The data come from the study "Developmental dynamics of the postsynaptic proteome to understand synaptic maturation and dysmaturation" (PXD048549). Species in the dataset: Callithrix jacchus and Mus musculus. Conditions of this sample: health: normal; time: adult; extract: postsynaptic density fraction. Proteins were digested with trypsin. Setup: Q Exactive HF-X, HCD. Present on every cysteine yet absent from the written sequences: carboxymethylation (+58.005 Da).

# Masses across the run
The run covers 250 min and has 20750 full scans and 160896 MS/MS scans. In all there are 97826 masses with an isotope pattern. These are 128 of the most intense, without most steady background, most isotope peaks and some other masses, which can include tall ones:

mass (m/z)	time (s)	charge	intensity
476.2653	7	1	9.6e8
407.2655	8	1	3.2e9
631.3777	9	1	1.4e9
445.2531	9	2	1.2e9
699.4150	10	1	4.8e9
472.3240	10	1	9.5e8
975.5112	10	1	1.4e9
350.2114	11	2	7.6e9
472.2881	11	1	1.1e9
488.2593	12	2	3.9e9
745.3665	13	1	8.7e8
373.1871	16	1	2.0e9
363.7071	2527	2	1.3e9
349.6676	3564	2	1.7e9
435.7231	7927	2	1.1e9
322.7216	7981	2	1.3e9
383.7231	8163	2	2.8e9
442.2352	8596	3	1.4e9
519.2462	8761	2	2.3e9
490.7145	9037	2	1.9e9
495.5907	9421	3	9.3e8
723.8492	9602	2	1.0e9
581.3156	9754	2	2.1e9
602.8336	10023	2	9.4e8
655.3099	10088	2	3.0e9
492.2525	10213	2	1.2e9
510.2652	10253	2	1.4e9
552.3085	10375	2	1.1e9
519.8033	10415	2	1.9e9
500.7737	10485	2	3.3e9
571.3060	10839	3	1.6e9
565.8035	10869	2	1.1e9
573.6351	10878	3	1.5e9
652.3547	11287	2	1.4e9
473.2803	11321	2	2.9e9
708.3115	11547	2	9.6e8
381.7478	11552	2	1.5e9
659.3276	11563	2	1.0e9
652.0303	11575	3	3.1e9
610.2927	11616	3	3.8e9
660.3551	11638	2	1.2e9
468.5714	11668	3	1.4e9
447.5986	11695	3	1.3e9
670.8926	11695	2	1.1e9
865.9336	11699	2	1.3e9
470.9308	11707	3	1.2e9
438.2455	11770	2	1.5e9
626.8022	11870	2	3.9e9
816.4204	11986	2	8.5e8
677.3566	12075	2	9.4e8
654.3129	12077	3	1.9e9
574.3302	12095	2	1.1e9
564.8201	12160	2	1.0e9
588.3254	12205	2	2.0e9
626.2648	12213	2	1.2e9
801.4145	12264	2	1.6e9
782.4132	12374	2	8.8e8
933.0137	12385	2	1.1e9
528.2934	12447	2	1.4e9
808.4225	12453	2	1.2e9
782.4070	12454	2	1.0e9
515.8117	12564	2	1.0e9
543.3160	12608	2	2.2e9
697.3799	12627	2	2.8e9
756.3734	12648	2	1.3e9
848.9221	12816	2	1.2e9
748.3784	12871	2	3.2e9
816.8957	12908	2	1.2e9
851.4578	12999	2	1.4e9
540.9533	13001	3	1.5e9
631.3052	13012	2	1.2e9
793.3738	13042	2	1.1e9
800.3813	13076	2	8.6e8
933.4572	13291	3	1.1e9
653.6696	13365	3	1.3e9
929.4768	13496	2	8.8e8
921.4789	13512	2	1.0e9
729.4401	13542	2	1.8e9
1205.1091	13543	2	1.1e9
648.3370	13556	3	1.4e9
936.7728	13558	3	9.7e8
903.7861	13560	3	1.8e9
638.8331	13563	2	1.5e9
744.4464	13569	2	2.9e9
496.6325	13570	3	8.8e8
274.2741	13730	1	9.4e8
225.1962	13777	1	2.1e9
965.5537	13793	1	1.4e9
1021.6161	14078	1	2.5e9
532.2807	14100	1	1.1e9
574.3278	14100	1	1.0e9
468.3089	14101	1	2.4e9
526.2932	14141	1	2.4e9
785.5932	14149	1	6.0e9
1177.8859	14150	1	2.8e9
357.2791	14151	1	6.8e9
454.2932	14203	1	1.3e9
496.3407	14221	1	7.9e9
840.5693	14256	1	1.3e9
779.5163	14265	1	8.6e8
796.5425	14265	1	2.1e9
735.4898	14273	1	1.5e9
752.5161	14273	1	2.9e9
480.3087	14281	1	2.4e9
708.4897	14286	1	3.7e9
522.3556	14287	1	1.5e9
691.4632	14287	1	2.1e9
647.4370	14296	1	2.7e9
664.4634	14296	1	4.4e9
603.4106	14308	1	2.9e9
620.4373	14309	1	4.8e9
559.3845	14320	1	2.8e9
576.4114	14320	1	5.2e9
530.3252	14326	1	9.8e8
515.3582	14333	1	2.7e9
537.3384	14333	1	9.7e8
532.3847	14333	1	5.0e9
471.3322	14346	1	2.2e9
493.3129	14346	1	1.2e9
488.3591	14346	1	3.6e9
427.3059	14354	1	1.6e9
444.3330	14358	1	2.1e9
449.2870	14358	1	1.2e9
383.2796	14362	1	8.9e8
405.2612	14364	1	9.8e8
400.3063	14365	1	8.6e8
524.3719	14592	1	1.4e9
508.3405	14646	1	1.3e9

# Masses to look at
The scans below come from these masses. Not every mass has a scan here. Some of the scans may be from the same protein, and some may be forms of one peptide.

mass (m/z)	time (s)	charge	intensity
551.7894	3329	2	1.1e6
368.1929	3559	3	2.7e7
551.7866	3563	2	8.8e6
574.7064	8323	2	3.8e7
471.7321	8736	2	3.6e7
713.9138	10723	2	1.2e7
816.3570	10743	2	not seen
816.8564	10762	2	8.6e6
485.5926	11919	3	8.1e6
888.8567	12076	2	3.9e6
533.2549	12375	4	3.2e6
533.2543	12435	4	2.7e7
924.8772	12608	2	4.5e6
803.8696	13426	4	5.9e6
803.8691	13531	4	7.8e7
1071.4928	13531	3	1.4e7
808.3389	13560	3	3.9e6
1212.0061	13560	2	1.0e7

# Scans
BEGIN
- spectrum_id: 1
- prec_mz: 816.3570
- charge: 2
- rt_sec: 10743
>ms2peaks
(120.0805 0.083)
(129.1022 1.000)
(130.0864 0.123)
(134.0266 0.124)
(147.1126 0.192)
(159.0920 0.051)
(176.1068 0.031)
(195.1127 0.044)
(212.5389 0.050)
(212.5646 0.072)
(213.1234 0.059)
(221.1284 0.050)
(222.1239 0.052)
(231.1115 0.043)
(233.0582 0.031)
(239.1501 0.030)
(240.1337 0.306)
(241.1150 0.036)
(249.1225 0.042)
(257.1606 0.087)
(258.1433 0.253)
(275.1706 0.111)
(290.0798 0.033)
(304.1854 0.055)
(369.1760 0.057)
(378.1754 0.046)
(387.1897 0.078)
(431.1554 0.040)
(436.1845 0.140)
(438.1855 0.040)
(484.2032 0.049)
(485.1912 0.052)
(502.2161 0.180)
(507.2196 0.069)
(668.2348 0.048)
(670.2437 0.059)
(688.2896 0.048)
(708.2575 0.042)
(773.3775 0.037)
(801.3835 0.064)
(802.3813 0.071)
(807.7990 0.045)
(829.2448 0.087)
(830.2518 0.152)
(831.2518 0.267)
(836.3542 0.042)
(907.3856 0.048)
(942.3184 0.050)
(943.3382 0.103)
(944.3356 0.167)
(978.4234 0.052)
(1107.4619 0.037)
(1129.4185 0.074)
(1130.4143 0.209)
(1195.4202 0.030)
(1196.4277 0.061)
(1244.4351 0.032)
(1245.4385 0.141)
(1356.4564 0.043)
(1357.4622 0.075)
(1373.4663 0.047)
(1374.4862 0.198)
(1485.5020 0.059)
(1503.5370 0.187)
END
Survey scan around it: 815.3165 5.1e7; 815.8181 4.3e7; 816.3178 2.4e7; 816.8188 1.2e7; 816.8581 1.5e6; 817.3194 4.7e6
Proposed peptide: FTFEEAAKECENR [highly likely, 90%]
From: Versican core protein (VCAN, F7ECL4)
Assigned peaks: 120.0805 is immonium F | 221.1284 is a2 | 231.1115 is b2-H2O | 249.1225 is b2 | 378.1754 is b3-H2O | 507.2196 is b4-H2O | 708.2575 is y5 | 836.3542 is y6 | 907.3856 is y7 | 978.4234 is y8 | 1107.4619 is y9
Further peaks fit a co-eluting peptide: KEEDWICCACQK [z=2] - 147.1126 is y1 | 258.1433 is b2 | 275.1706 is y2 | 436.1845 is y3 | 668.2348 is y5 | 688.2896 is b5 | 829.2448 is y6

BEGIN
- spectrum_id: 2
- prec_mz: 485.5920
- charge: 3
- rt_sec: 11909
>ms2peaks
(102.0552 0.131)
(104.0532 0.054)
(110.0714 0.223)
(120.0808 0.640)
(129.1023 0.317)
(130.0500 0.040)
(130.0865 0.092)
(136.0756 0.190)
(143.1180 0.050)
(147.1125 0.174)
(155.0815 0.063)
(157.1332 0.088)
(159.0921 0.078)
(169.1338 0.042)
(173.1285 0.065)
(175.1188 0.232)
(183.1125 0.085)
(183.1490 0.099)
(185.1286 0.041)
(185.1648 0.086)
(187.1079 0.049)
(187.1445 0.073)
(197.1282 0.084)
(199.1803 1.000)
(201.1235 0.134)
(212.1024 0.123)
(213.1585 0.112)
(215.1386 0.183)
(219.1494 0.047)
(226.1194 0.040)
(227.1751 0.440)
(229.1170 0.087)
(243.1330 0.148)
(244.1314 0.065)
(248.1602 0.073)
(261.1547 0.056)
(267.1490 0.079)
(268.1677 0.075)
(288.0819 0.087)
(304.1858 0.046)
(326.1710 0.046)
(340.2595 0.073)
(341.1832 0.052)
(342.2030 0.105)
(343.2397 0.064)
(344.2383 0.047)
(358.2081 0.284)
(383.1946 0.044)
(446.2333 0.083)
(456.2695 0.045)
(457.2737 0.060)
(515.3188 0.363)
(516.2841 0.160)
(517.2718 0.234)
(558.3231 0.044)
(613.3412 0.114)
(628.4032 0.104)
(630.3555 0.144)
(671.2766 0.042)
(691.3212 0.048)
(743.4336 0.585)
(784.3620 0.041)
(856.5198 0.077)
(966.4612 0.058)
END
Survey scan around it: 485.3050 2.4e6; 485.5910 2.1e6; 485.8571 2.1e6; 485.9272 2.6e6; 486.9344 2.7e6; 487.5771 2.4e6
Proposed peptide: LDGDVFHITVPNK [highly likely, 95%]
From: Versican core protein (VCAN, F7ECL4)
Assigned peaks: 110.0714 is immonium H | 120.0808 is immonium F | 129.1023 is y1-H2O | 130.0865 is y1-NH3 | 147.1125 is y1 | 201.1235 is a2 | 229.1170 is b2 | 244.1314 is y2-NH3 | 261.1547 is y2 | 288.0819 is internal-DGD | 341.1832 is y3-NH3 | 358.2081 is y3 | 457.2737 is y4 | 558.3231 is y5 | 784.3620 is b7

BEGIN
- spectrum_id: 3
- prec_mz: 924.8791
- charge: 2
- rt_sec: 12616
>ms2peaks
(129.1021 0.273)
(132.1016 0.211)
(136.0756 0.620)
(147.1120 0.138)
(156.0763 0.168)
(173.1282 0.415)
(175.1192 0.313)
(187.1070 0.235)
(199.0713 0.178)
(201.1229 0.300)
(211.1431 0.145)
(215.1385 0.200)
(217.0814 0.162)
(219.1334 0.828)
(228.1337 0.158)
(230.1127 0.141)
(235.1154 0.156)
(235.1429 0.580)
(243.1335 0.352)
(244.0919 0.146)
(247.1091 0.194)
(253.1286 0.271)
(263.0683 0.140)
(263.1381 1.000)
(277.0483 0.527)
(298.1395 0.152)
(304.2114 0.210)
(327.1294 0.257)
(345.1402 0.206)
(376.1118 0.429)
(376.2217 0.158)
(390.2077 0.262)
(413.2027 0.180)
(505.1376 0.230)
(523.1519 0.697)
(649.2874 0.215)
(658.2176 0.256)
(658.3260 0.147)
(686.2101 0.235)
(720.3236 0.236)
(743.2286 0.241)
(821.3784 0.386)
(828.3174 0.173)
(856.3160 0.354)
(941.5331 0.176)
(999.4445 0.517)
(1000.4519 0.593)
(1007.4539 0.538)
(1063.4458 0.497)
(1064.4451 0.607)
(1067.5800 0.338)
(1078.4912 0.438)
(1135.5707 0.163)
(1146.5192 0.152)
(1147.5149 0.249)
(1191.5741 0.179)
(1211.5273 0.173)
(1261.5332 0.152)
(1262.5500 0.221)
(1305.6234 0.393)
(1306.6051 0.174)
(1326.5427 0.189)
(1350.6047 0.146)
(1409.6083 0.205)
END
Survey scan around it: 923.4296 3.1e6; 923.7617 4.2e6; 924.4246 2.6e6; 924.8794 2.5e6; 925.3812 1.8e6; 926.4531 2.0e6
Proposed peptide: CDVM[Oxidation]YGIDDTQDTVSL [almost certain, 99%]
From: Versican core protein (VCAN, F7ECL4)
Assigned peaks: 132.1016 is y1 | 136.0756 is immonium Y | 201.1229 is y2-H2O | 219.1334 is y2 | 277.0483 is b2 | 327.1294 is internal-DTQ-H2O | 345.1402 is internal-DTQ | 376.1118 is b3 | 505.1376 is b4-H2O | 523.1519 is b4 | 658.2176 is a5 | 686.2101 is b5 | 743.2286 is b6 | 828.3174 is a7 | 856.3160 is b7 | 1146.5192 is y11-NH3

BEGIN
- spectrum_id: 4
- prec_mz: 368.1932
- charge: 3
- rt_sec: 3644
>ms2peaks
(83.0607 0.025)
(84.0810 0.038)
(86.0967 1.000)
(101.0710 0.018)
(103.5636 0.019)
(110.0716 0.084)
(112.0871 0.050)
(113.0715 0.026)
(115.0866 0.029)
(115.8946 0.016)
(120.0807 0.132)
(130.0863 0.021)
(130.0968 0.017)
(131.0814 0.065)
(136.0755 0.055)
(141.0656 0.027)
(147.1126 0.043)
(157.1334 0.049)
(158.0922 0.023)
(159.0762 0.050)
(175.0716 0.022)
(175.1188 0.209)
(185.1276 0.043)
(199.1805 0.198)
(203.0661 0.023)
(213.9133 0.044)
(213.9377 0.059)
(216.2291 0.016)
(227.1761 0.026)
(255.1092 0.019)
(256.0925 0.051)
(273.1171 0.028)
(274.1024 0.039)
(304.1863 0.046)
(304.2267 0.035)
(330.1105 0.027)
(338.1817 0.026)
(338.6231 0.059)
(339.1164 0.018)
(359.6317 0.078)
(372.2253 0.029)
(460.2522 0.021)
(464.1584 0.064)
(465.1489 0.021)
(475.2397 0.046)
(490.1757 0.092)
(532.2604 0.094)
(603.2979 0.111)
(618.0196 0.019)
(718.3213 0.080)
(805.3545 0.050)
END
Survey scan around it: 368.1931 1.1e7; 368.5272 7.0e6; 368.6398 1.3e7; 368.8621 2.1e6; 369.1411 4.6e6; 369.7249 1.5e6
Proposed peptide: LLASDAGHYR [almost certain, 99%]
From: Versican core protein (VCAN, F7ECL4)
Assigned peaks: 86.0967 is immonium L/I | 110.0716 is immonium H | 112.0871 is immonium R-NH3 | 131.0814 is internal-AS-CO | 136.0755 is immonium Y | 141.0656 is internal-AS-H2O | 157.1334 is internal-LA-CO | 158.0922 is y1-NH3 | 159.0762 is internal-AS | 175.0716 is internal-SD-CO | 175.1188 is y1 | 185.1276 is internal-LA | 199.1805 is a2 | 203.0661 is internal-SD | 227.1761 is b2 | 256.0925 is internal-ASD-H2O | 274.1024 is internal-ASD | 338.1817 is y2 | 475.2397 is y3 | 532.2604 is y4 | 603.2979 is y5 | 718.3213 is y6 | 805.3545 is y7

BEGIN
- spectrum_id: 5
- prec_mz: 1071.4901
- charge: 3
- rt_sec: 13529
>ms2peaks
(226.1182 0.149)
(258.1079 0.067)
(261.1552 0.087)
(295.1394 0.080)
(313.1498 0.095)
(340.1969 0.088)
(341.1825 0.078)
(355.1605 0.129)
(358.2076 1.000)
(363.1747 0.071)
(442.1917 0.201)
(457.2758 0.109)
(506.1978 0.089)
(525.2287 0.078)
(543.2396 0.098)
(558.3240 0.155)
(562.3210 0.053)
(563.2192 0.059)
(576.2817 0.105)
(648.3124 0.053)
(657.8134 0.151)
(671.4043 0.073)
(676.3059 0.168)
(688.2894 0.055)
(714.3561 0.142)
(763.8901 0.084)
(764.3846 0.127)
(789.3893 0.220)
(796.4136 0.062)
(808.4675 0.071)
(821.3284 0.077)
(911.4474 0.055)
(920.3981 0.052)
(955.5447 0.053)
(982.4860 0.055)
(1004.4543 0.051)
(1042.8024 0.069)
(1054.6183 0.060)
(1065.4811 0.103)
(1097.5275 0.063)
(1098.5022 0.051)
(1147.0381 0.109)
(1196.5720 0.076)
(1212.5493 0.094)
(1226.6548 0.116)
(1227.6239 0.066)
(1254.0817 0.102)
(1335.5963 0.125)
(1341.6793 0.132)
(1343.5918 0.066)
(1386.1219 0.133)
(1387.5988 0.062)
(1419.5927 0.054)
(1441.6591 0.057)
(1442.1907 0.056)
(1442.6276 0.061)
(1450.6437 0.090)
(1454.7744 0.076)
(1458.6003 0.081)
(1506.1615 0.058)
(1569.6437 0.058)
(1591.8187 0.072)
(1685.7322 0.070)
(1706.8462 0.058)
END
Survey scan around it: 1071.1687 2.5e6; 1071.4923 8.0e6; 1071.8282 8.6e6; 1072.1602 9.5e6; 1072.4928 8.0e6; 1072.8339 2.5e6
Compared with scan 2, the neutral mass is about 1757.69 Da heavier. Recurring here: scan 2's y2, y3, y4 and y5.
Proposed peptide: SPQETYDVYCYVDHLDGDVFHITVPNK [almost certain, 99%]
From: Versican core protein (VCAN, F7ECL4)
Assigned peaks: 226.1182 is internal-PQ | 258.1079 is internal-QE | 261.1552 is y2 | 295.1394 is b3-H2O | 313.1498 is b3 | 340.1969 is y3-H2O | 341.1825 is y3-NH3 | 355.1605 is internal-PQE | 358.2076 is y3 | 442.1917 is b4 | 457.2758 is y4 | 525.2287 is b5-H2O | 543.2396 is b5 | 558.3240 is y5 | 671.4043 is y6 | 688.2894 is b6-H2O | 796.4136 is y14^2 | 808.4675 is y7 | 821.3284 is b7 | 920.3981 is b8 | 955.5447 is y8 | 1147.0381 is y19^2 | 1196.5720 is y20^2 | 1226.6548 is y11 | 1254.0817 is y21^2 | 1335.5963 is y22^2 | 1341.6793 is y12 | 1386.1219 is y23^2 | 1441.6591 is y24-H2O^2 | 1450.6437 is y24^2 | 1454.7744 is y13 | 1506.1615 is y25-NH3^2 | 1591.8187 is y14 | 1706.8462 is y15

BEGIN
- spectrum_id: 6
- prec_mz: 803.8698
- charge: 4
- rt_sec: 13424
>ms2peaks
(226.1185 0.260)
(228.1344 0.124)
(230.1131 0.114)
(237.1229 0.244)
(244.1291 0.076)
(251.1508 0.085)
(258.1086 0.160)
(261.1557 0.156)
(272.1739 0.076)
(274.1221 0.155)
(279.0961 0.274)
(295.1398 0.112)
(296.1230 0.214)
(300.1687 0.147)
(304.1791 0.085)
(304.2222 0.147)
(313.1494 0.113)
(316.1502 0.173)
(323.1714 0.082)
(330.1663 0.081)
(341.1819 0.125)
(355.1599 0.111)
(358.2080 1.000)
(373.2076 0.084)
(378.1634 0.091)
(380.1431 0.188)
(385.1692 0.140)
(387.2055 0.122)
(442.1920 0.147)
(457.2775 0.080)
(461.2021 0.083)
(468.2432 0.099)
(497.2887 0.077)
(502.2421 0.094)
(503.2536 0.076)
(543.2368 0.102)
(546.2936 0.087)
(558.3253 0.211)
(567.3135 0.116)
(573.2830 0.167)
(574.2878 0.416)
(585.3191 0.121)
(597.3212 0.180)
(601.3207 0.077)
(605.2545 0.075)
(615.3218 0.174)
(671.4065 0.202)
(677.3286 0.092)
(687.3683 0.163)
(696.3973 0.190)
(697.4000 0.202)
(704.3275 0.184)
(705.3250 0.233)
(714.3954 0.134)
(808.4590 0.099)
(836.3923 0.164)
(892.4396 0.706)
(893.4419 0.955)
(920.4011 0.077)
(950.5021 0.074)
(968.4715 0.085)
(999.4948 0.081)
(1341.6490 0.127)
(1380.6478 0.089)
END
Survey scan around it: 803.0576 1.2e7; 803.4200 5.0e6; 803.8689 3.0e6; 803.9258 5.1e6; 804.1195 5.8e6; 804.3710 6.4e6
The same neutral mass as scan 5, at another charge, but 2 min earlier. The peaks in common include that scan's b5, b8, y2, y3, y4, y5, y6 and y7.
Proposed peptide: SPQETYDVYCYVDHLDGDVFHITVPNK [highly likely, 90%]
From: Versican core protein (VCAN, F7ECL4)
Assigned peaks: 244.1291 is y2-NH3 | 261.1557 is y2 | 295.1398 is b3-H2O | 296.1230 is b3-NH3 | 313.1494 is b3 | 341.1819 is y3-NH3 | 355.1599 is internal-PQE | 358.2080 is y3 | 378.1634 is internal-YDV | 380.1431 is internal-TYD | 442.1920 is b4 | 457.2775 is y4 | 497.2887 is internal-VFHI | 543.2368 is b5 | 558.3253 is y5 | 585.3191 is y10^2 | 671.4065 is y6 | 808.4590 is y7 | 836.3923 is y21^3 | 920.4011 is b8

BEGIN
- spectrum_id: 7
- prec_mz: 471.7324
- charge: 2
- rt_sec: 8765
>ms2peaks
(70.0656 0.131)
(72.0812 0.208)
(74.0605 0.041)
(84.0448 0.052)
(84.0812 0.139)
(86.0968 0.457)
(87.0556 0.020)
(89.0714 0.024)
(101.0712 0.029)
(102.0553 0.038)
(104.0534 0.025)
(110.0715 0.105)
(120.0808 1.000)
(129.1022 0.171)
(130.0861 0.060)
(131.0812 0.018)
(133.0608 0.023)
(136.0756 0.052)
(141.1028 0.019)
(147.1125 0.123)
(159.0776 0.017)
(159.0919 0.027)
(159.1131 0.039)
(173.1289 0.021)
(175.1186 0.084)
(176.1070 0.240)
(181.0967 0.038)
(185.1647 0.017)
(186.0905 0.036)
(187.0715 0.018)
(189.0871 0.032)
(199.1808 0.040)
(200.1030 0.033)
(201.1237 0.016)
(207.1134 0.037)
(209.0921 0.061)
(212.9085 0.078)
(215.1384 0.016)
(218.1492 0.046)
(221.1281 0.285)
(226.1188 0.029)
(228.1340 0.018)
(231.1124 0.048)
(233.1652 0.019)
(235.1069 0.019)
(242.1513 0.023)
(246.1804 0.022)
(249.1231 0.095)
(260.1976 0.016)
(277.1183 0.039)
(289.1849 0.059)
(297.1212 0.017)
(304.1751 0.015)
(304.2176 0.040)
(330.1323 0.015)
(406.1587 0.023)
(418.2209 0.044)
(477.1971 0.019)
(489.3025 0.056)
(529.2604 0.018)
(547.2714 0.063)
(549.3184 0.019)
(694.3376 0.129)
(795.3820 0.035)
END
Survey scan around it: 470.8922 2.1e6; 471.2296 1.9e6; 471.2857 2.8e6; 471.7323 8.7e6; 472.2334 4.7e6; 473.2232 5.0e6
Proposed peptide: FTFEEAAK [almost certain, 99%]
From: Versican core protein (VCAN, F7ECL4)
Assigned peaks: 74.0605 is immonium T | 84.0448 is immonium E-H2O | 84.0812 is immonium K-NH3 | 102.0553 is immonium E | 120.0808 is immonium F | 129.1022 is y1-H2O | 130.0861 is y1-NH3 | 147.1125 is y1 | 201.1237 is y2-NH3 | 218.1492 is y2 | 221.1281 is a2 | 231.1124 is b2-H2O | 249.1231 is b2 | 277.1183 is internal-FE | 289.1849 is y3 | 406.1587 is internal-FEE | 477.1971 is internal-FEEA | 529.2604 is y5-H2O | 547.2714 is y5 | 694.3376 is y6 | 795.3820 is y7

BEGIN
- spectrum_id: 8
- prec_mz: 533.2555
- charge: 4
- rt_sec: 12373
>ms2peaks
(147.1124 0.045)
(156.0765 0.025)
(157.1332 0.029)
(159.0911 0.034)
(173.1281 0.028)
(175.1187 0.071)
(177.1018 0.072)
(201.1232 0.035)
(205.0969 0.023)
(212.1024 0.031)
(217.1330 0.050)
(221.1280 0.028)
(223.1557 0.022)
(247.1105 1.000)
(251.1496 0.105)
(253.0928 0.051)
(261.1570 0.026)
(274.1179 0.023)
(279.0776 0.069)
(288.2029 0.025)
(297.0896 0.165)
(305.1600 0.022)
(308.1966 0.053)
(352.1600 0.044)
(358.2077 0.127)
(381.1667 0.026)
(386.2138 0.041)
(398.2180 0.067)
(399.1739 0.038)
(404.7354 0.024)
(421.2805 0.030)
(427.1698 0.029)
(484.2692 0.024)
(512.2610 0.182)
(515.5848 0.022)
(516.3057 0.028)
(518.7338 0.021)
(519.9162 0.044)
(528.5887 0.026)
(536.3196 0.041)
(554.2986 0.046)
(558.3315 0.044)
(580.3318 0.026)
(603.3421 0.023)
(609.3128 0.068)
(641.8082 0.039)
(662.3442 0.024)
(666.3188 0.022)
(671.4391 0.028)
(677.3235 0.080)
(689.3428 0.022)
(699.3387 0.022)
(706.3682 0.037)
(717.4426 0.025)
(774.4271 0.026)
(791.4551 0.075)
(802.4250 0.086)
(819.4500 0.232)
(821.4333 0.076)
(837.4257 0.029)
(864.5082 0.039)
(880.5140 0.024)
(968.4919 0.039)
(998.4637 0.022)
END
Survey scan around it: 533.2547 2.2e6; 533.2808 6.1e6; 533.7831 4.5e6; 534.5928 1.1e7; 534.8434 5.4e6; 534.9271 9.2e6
Relative to scan 2, this peptide measures about 675.24 Da heavier. The peaks in common include that scan's y1, y2, y3 and y5.
Proposed peptide: CYVDHLDGDVFHITVPNK [about even, 55%] / another sequence or form [about even, 45%]
From: Versican core protein (VCAN, F7ECL4), if the peptide is right
Assigned peaks: 147.1124 is y1 | 261.1570 is y2 | 297.0896 is a2 | 358.2077 is y3 | 404.7354 is y7^2 | 558.3315 is y5 | 662.3442 is y12-H2O^2

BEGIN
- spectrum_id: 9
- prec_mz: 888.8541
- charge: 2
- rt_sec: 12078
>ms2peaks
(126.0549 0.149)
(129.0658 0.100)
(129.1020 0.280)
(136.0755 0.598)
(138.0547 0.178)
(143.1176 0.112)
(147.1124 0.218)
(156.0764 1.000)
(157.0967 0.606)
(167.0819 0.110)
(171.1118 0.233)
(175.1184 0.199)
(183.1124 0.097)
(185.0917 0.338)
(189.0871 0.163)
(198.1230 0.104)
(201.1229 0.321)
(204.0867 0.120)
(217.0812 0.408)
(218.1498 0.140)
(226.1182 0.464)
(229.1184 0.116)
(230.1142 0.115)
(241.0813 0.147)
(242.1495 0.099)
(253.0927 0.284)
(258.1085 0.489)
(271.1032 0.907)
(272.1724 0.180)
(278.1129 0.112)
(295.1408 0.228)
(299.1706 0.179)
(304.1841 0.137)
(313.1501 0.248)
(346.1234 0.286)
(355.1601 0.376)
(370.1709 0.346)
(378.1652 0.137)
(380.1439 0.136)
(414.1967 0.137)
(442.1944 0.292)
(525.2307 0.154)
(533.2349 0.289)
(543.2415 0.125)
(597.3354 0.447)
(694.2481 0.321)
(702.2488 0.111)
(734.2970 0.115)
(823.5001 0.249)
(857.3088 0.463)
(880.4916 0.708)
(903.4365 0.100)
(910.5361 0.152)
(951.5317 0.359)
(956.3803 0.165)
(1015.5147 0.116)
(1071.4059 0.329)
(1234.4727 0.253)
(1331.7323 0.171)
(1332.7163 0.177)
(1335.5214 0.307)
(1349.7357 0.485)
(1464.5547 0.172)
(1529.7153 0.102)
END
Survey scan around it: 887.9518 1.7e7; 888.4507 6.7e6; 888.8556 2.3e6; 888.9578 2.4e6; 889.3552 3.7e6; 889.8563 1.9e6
Against scan 5, the neutral mass is about 1435.75 Da lighter. The peaks in common include scan 5's b3, b4 and b5.
Proposed peptide: SPQETYDVYCYVDH [almost certain, 99%]
From: Versican core protein (VCAN, F7ECL4)
Assigned peaks: 136.0755 is immonium Y | 156.0764 is y1 | 157.0967 is a2 | 167.0819 is b2-H2O | 185.0917 is b2 | 198.1230 is internal-PQ-CO | 226.1182 is internal-PQ | 230.1142 is internal-QE-CO | 253.0927 is y2-H2O | 258.1085 is internal-QE | 271.1032 is y2 | 295.1408 is b3-H2O | 313.1501 is b3 | 355.1601 is internal-PQE | 370.1709 is y3 | 378.1652 is internal-YDV | 380.1439 is internal-TYD | 414.1967 is a4 | 442.1944 is b4 | 525.2307 is b5-H2O | 533.2349 is y4 | 543.2415 is b5 | 694.2481 is y5 | 734.2970 is internal-PQETYD | 857.3088 is y6 | 956.3803 is y7 | 1071.4059 is y8 | 1234.4727 is y9 | 1335.5214 is y10 | 1464.5547 is y11

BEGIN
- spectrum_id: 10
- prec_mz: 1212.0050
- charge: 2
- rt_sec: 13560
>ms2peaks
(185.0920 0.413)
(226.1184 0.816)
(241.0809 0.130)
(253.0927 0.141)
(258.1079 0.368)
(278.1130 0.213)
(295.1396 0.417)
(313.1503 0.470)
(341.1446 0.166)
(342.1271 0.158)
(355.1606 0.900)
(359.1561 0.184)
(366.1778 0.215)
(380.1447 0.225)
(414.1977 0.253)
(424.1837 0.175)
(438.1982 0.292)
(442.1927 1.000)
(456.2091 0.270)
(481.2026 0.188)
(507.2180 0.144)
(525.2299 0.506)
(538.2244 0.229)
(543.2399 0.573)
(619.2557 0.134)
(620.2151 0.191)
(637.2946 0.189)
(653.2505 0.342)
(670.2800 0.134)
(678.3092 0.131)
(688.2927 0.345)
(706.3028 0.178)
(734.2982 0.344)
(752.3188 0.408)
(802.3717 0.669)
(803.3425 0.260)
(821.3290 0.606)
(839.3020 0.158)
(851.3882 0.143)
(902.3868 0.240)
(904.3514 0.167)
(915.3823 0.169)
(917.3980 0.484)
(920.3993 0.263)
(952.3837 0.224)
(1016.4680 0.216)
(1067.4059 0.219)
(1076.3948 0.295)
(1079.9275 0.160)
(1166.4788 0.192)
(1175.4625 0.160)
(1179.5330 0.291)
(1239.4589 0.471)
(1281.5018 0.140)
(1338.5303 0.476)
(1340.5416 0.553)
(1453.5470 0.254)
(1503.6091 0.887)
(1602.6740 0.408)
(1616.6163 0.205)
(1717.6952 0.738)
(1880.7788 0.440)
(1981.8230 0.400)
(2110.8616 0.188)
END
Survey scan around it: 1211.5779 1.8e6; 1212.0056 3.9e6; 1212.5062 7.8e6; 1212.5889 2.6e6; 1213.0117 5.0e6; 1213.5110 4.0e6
Against scan 9, this peptide measures about 646.30 Da heavier. Shared peaks include scan 9's b2, b3, b4 and b5. Shifted by that mass: scan 9's y1 to 802.3717 (y7 here), y2 to 917.3980 (y8 here), y3 to 1016.4680 (y9 here), y4 to 1179.5330 (y10 here), y5 to 1340.5416 (y11 here).
Proposed peptide: SPQETYDVYCYVDHLDGDVF [almost certain, 99%]
From: Versican core protein (VCAN, F7ECL4)
Assigned peaks: 185.0920 is b2 | 226.1184 is internal-PQ | 253.0927 is internal-DH | 258.1079 is internal-QE | 295.1396 is b3-H2O | 313.1503 is b3 | 341.1446 is internal-QET-H2O | 355.1606 is internal-PQE | 359.1561 is internal-QET | 366.1778 is internal-DHL | 380.1447 is internal-TYD | 414.1977 is a4 | 424.1837 is b4-H2O | 442.1927 is b4 | 456.2091 is internal-PQET | 481.2026 is internal-DHLD | 525.2299 is b5-H2O | 543.2399 is b5 | 678.3092 is a6 | 688.2927 is b6-H2O | 706.3028 is b6 | 734.2982 is internal-PQETYD | 802.3717 is y7 | 821.3290 is b7 | 902.3868 is b8-H2O | 917.3980 is y8 | 920.3993 is b8 | 1016.4680 is y9 | 1079.9275 is b18^2 | 1179.5330 is y10 | 1340.5416 is y11 | 1503.6091 is y12 | 1602.6740 is y13 | 1717.6952 is y14 | 1880.7788 is y15 | 1981.8230 is y16 | 2110.8616 is y17

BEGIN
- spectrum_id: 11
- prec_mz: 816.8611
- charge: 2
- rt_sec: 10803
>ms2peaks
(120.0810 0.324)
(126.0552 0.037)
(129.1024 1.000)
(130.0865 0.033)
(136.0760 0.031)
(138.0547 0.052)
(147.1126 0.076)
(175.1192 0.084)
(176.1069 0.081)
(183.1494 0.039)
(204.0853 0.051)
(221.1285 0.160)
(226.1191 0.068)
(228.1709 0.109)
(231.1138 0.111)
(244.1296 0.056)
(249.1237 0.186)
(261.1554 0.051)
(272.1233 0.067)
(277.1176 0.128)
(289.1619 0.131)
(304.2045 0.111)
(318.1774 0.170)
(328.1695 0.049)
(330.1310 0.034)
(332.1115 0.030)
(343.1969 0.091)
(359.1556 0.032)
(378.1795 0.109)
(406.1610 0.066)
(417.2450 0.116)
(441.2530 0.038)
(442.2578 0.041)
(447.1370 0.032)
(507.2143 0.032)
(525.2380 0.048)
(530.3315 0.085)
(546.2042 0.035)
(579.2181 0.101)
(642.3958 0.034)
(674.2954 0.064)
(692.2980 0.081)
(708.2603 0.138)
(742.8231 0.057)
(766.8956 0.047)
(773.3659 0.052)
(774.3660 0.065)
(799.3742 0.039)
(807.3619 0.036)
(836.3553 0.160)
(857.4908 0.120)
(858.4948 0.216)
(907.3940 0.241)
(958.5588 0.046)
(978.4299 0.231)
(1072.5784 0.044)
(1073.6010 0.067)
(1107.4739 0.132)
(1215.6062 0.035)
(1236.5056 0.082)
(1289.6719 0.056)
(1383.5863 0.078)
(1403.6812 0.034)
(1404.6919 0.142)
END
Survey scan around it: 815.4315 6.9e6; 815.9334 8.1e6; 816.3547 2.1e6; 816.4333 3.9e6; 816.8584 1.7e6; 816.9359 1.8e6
Proposed peptide: FTFEEAAKECENR isolated at M+1 [almost certain, 99%]
From: Versican core protein (VCAN, F7ECL4)
Assigned peaks: 120.0810 is immonium F | 175.1192 is y1 | 221.1285 is a2 | 231.1138 is b2-H2O | 249.1237 is b2 | 272.1233 is internal-EAA | 289.1619 is y2 | 330.1310 is internal-EEA | 378.1795 is b3-H2O | 406.1610 is internal-FEE | 525.2380 is b4 | 579.2181 is y4 | 692.2980 is y11^2 | 708.2603 is y5 | 742.8231 is y12^2 | 836.3553 is y6 | 907.3940 is y7 | 978.4299 is y8 | 1107.4739 is y9 | 1236.5056 is y10 | 1383.5863 is y11

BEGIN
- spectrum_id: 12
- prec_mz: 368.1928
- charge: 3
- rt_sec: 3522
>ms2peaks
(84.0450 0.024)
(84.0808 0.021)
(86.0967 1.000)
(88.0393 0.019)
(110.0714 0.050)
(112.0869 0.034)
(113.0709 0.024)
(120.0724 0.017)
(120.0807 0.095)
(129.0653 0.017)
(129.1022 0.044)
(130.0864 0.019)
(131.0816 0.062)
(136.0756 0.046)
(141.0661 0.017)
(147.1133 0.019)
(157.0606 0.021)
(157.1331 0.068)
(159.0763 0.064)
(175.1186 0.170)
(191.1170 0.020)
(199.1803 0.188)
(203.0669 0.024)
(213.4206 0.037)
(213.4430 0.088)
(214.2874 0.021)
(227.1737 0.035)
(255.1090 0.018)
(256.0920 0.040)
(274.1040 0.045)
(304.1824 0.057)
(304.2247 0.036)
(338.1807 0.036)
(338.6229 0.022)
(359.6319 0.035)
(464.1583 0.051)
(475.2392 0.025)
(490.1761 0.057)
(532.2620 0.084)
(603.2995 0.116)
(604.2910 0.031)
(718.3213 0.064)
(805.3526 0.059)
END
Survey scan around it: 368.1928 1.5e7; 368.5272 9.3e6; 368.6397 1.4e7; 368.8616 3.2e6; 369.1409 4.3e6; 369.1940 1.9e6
The same precursor as scan 4, but 2 min earlier. The peaks in common include that scan's b2, y1, y2, y3, y4, y5, y6 and y7.
Proposed peptide: LLASDAGHYR [almost certain, 99%]
From: Versican core protein (VCAN, F7ECL4)
Assigned peaks: 86.0967 is immonium L/I | 88.0393 is immonium D | 110.0714 is immonium H | 112.0869 is immonium R-NH3 | 129.0653 is internal-AG | 131.0816 is internal-AS-CO | 136.0756 is immonium Y | 141.0661 is internal-AS-H2O | 159.0763 is internal-AS | 175.1186 is y1 | 199.1803 is a2 | 203.0669 is internal-SD | 227.1737 is b2 | 256.0920 is internal-ASD-H2O | 274.1040 is internal-ASD | 338.1807 is y2 | 475.2392 is y3 | 532.2620 is y4 | 603.2995 is y5 | 718.3213 is y6 | 805.3526 is y7

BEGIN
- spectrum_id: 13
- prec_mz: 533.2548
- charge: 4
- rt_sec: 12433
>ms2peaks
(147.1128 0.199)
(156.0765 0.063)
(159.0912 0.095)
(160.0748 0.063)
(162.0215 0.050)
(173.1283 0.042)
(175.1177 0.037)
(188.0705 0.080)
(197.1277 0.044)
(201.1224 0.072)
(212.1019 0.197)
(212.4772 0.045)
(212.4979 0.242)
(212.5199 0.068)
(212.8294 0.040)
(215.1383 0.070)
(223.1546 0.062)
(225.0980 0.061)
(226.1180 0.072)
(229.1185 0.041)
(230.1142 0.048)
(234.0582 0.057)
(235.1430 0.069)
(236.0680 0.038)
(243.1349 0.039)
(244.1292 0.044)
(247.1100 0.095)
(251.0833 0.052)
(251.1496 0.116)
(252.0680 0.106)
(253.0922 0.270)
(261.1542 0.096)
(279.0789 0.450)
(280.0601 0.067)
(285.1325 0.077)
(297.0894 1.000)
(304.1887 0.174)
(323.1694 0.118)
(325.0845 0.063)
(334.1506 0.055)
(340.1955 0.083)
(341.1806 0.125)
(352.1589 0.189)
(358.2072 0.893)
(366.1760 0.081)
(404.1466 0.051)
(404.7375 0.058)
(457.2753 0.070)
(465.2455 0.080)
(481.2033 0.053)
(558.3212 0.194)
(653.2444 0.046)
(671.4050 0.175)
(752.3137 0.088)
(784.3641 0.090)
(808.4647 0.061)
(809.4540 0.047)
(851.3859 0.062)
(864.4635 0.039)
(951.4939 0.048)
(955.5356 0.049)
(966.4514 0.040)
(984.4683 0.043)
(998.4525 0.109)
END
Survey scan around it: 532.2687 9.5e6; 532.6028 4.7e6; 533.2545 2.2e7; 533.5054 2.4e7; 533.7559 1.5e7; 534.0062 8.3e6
Compared with scan 2, this peptide measures about 675.24 Da heavier. Shared peaks include scan 2's y1, y2, y3, y4 and y5.
Proposed peptide: CYVDHLDGDVFHITVPNK [almost certain, 99%]
From: Versican core protein (VCAN, F7ECL4)
Assigned peaks: 147.1128 is y1 | 173.1283 is internal-TV-CO | 197.1277 is internal-VP | 201.1224 is internal-TV | 212.1019 is internal-PN | 215.1383 is internal-IT | 223.1546 is internal-HL-CO | 225.0980 is internal-DH-CO | 229.1185 is internal-LD | 244.1292 is y2-NH3 | 251.1496 is internal-HL | 253.0922 is internal-DH | 261.1542 is y2 | 285.1325 is internal-FH | 297.0894 is a2 | 325.0845 is b2 | 340.1955 is y3-H2O | 341.1806 is y3-NH3 | 352.1589 is internal-VDH | 358.2072 is y3 | 366.1760 is internal-DHL | 404.7375 is y7^2 | 457.2753 is y4 | 465.2455 is internal-VDHL | 481.2033 is internal-DHLD | 558.3212 is y5 | 671.4050 is y6 | 808.4647 is y7 | 955.5356 is y8

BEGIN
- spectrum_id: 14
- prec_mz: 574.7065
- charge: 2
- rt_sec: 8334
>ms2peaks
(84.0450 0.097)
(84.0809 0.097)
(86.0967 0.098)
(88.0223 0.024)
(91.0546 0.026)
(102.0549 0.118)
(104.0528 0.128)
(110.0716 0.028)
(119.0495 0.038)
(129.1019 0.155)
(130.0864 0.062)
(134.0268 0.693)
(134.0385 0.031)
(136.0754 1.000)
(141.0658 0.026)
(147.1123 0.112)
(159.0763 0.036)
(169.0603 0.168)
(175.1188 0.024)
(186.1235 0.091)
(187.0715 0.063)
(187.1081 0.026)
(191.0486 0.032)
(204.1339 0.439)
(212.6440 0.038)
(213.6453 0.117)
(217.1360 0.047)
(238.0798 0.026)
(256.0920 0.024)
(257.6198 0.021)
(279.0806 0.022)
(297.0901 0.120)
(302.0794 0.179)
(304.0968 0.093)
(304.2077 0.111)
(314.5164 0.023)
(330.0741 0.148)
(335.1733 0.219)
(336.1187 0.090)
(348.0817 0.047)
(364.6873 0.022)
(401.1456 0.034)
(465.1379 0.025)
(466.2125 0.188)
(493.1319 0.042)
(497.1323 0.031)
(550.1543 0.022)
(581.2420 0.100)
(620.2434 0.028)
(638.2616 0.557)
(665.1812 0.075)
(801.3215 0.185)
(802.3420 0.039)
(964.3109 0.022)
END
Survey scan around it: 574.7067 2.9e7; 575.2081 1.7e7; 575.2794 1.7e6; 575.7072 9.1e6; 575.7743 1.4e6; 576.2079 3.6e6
Proposed peptide: EGCYGDMMGK [almost certain, 99%]
From: Versican core protein (VCAN, F7ECL4)
Assigned peaks: 84.0450 is immonium E-H2O | 84.0809 is immonium K-NH3 | 102.0549 is a1 | 104.0528 is immonium M | 129.1019 is y1-H2O | 130.0864 is y1-NH3 | 136.0754 is immonium Y | 147.1123 is y1 | 159.0763 is a2 | 169.0603 is b2-H2O | 186.1235 is y2-H2O | 187.0715 is b2 | 187.1081 is y2-NH3 | 204.1339 is y2 | 304.0968 is internal-GDM | 330.0741 is b3-H2O | 335.1733 is y3 | 336.1187 is internal-YGD | 348.0817 is b3 | 466.2125 is y4 | 493.1319 is b4-H2O | 497.1323 is internal-CYGD | 550.1543 is b5-H2O | 581.2420 is y5 | 620.2434 is y6-H2O | 638.2616 is y6 | 665.1812 is b6-H2O | 801.3215 is y7

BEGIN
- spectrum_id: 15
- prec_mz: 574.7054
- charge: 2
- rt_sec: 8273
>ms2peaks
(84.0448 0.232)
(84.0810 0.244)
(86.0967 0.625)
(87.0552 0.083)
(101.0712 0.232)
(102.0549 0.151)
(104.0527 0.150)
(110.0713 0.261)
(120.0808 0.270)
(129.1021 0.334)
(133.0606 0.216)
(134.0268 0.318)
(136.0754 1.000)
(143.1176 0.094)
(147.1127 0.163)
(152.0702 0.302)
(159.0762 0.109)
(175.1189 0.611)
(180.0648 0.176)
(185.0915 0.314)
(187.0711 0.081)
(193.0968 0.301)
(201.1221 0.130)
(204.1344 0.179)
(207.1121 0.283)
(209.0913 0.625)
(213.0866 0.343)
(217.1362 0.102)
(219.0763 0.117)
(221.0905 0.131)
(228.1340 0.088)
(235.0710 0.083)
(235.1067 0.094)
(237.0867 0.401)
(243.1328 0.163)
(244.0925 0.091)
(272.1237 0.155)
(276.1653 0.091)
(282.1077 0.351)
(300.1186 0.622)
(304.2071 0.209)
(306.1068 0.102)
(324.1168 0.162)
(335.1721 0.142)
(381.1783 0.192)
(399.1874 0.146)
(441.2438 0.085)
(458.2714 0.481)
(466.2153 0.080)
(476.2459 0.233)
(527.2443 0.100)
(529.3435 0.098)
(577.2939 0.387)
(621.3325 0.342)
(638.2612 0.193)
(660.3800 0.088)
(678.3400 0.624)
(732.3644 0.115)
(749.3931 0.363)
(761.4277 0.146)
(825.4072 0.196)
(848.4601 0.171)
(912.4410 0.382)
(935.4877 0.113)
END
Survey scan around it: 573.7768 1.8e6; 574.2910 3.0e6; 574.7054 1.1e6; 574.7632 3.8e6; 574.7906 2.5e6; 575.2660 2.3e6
The same precursor as scan 14. The peaks in common include that scan's b2, y1, y2, y3, y4 and y6.
Proposed peptide: EGCYGDMMGK [highly likely, 90%]
From: Versican core protein (VCAN, F7ECL4)
Assigned peaks: 84.0448 is immonium E-H2O | 84.0810 is immonium K-NH3 | 102.0549 is a1 | 104.0527 is immonium M | 129.1021 is y1-H2O | 136.0754 is immonium Y | 147.1127 is y1 | 159.0762 is a2 | 187.0711 is b2 | 204.1344 is y2 | 335.1721 is y3 | 466.2153 is y4 | 638.2612 is y6

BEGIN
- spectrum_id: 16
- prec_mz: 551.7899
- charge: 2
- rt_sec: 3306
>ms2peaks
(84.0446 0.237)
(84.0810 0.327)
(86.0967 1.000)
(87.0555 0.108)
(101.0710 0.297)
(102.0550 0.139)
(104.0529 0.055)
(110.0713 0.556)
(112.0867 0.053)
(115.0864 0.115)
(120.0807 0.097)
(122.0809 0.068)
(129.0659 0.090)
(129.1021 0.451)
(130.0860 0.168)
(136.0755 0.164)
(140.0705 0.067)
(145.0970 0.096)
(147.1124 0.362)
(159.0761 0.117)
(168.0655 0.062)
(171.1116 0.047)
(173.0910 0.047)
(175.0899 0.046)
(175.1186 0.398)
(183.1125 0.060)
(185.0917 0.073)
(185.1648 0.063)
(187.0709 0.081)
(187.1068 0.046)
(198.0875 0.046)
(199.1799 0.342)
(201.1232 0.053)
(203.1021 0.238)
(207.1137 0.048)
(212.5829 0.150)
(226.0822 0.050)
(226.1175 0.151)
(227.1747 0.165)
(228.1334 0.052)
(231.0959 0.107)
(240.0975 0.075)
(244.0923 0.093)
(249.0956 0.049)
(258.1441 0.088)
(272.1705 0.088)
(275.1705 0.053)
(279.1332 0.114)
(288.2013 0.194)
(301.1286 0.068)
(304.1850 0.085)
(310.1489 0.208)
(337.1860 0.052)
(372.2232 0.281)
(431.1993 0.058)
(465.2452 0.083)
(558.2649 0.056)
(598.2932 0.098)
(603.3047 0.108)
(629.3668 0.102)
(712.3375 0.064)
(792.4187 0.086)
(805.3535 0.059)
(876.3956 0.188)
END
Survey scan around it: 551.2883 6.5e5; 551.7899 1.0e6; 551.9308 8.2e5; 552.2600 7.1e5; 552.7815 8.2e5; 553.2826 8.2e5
Same neutral mass as scan 4, at another charge, but 6 min earlier. Shared peaks include that scan's b2, y1, y5 and y7.
Proposed peptide: LLASDAGHYR [about even, 55%] / another sequence or form [about even, 45%]
From: Versican core protein (VCAN, F7ECL4), if the peptide is right
Assigned peaks: 86.0967 is immonium L/I | 110.0713 is immonium H | 112.0867 is immonium R-NH3 | 136.0755 is immonium Y | 175.1186 is y1 | 199.1799 is a2 | 227.1747 is b2 | 244.0923 is internal-DAG | 603.3047 is y5 | 805.3535 is y7 | 876.3956 is y8

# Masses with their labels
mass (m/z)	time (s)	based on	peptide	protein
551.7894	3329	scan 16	LLASDAGHYR (uncertain)	VCAN, if the peptide is right
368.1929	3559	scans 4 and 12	LLASDAGHYR	VCAN
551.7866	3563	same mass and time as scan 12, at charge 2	LLASDAGHYR	VCAN
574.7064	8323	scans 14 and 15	EGCYGDMMGK	VCAN
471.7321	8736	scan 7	FTFEEAAK	VCAN
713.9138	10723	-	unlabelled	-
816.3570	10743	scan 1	FTFEEAAKECENR	VCAN
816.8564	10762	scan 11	FTFEEAAKECENR isolated at M+1	VCAN
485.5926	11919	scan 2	LDGDVFHITVPNK	VCAN
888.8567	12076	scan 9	SPQETYDVYCYVDH	VCAN
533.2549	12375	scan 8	CYVDHLDGDVFHITVPNK (uncertain)	VCAN, if the peptide is right
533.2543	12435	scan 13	CYVDHLDGDVFHITVPNK	VCAN
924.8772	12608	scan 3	CDVM[Oxidation]YGIDDTQDTVSL	VCAN
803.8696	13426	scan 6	SPQETYDVYCYVDHLDGDVFHITVPNK	VCAN
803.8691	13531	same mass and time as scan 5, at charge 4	SPQETYDVYCYVDHLDGDVFHITVPNK	VCAN
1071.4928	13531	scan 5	SPQETYDVYCYVDHLDGDVFHITVPNK	VCAN
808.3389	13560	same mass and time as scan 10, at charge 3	SPQETYDVYCYVDHLDGDVF	VCAN
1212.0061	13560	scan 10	SPQETYDVYCYVDHLDGDVF	VCAN

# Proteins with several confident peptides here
- Scans 1, 2, 3, 4, 5, 6, 7, 9, 10, 11, 12, 13, 14 and 15: 10 peptides of Versican core protein (VCAN, F7ECL4). These scans cover residues 120-145, 215-224 and 234-273 of its 3399 residues. Scans 8 and 16 may belong here too.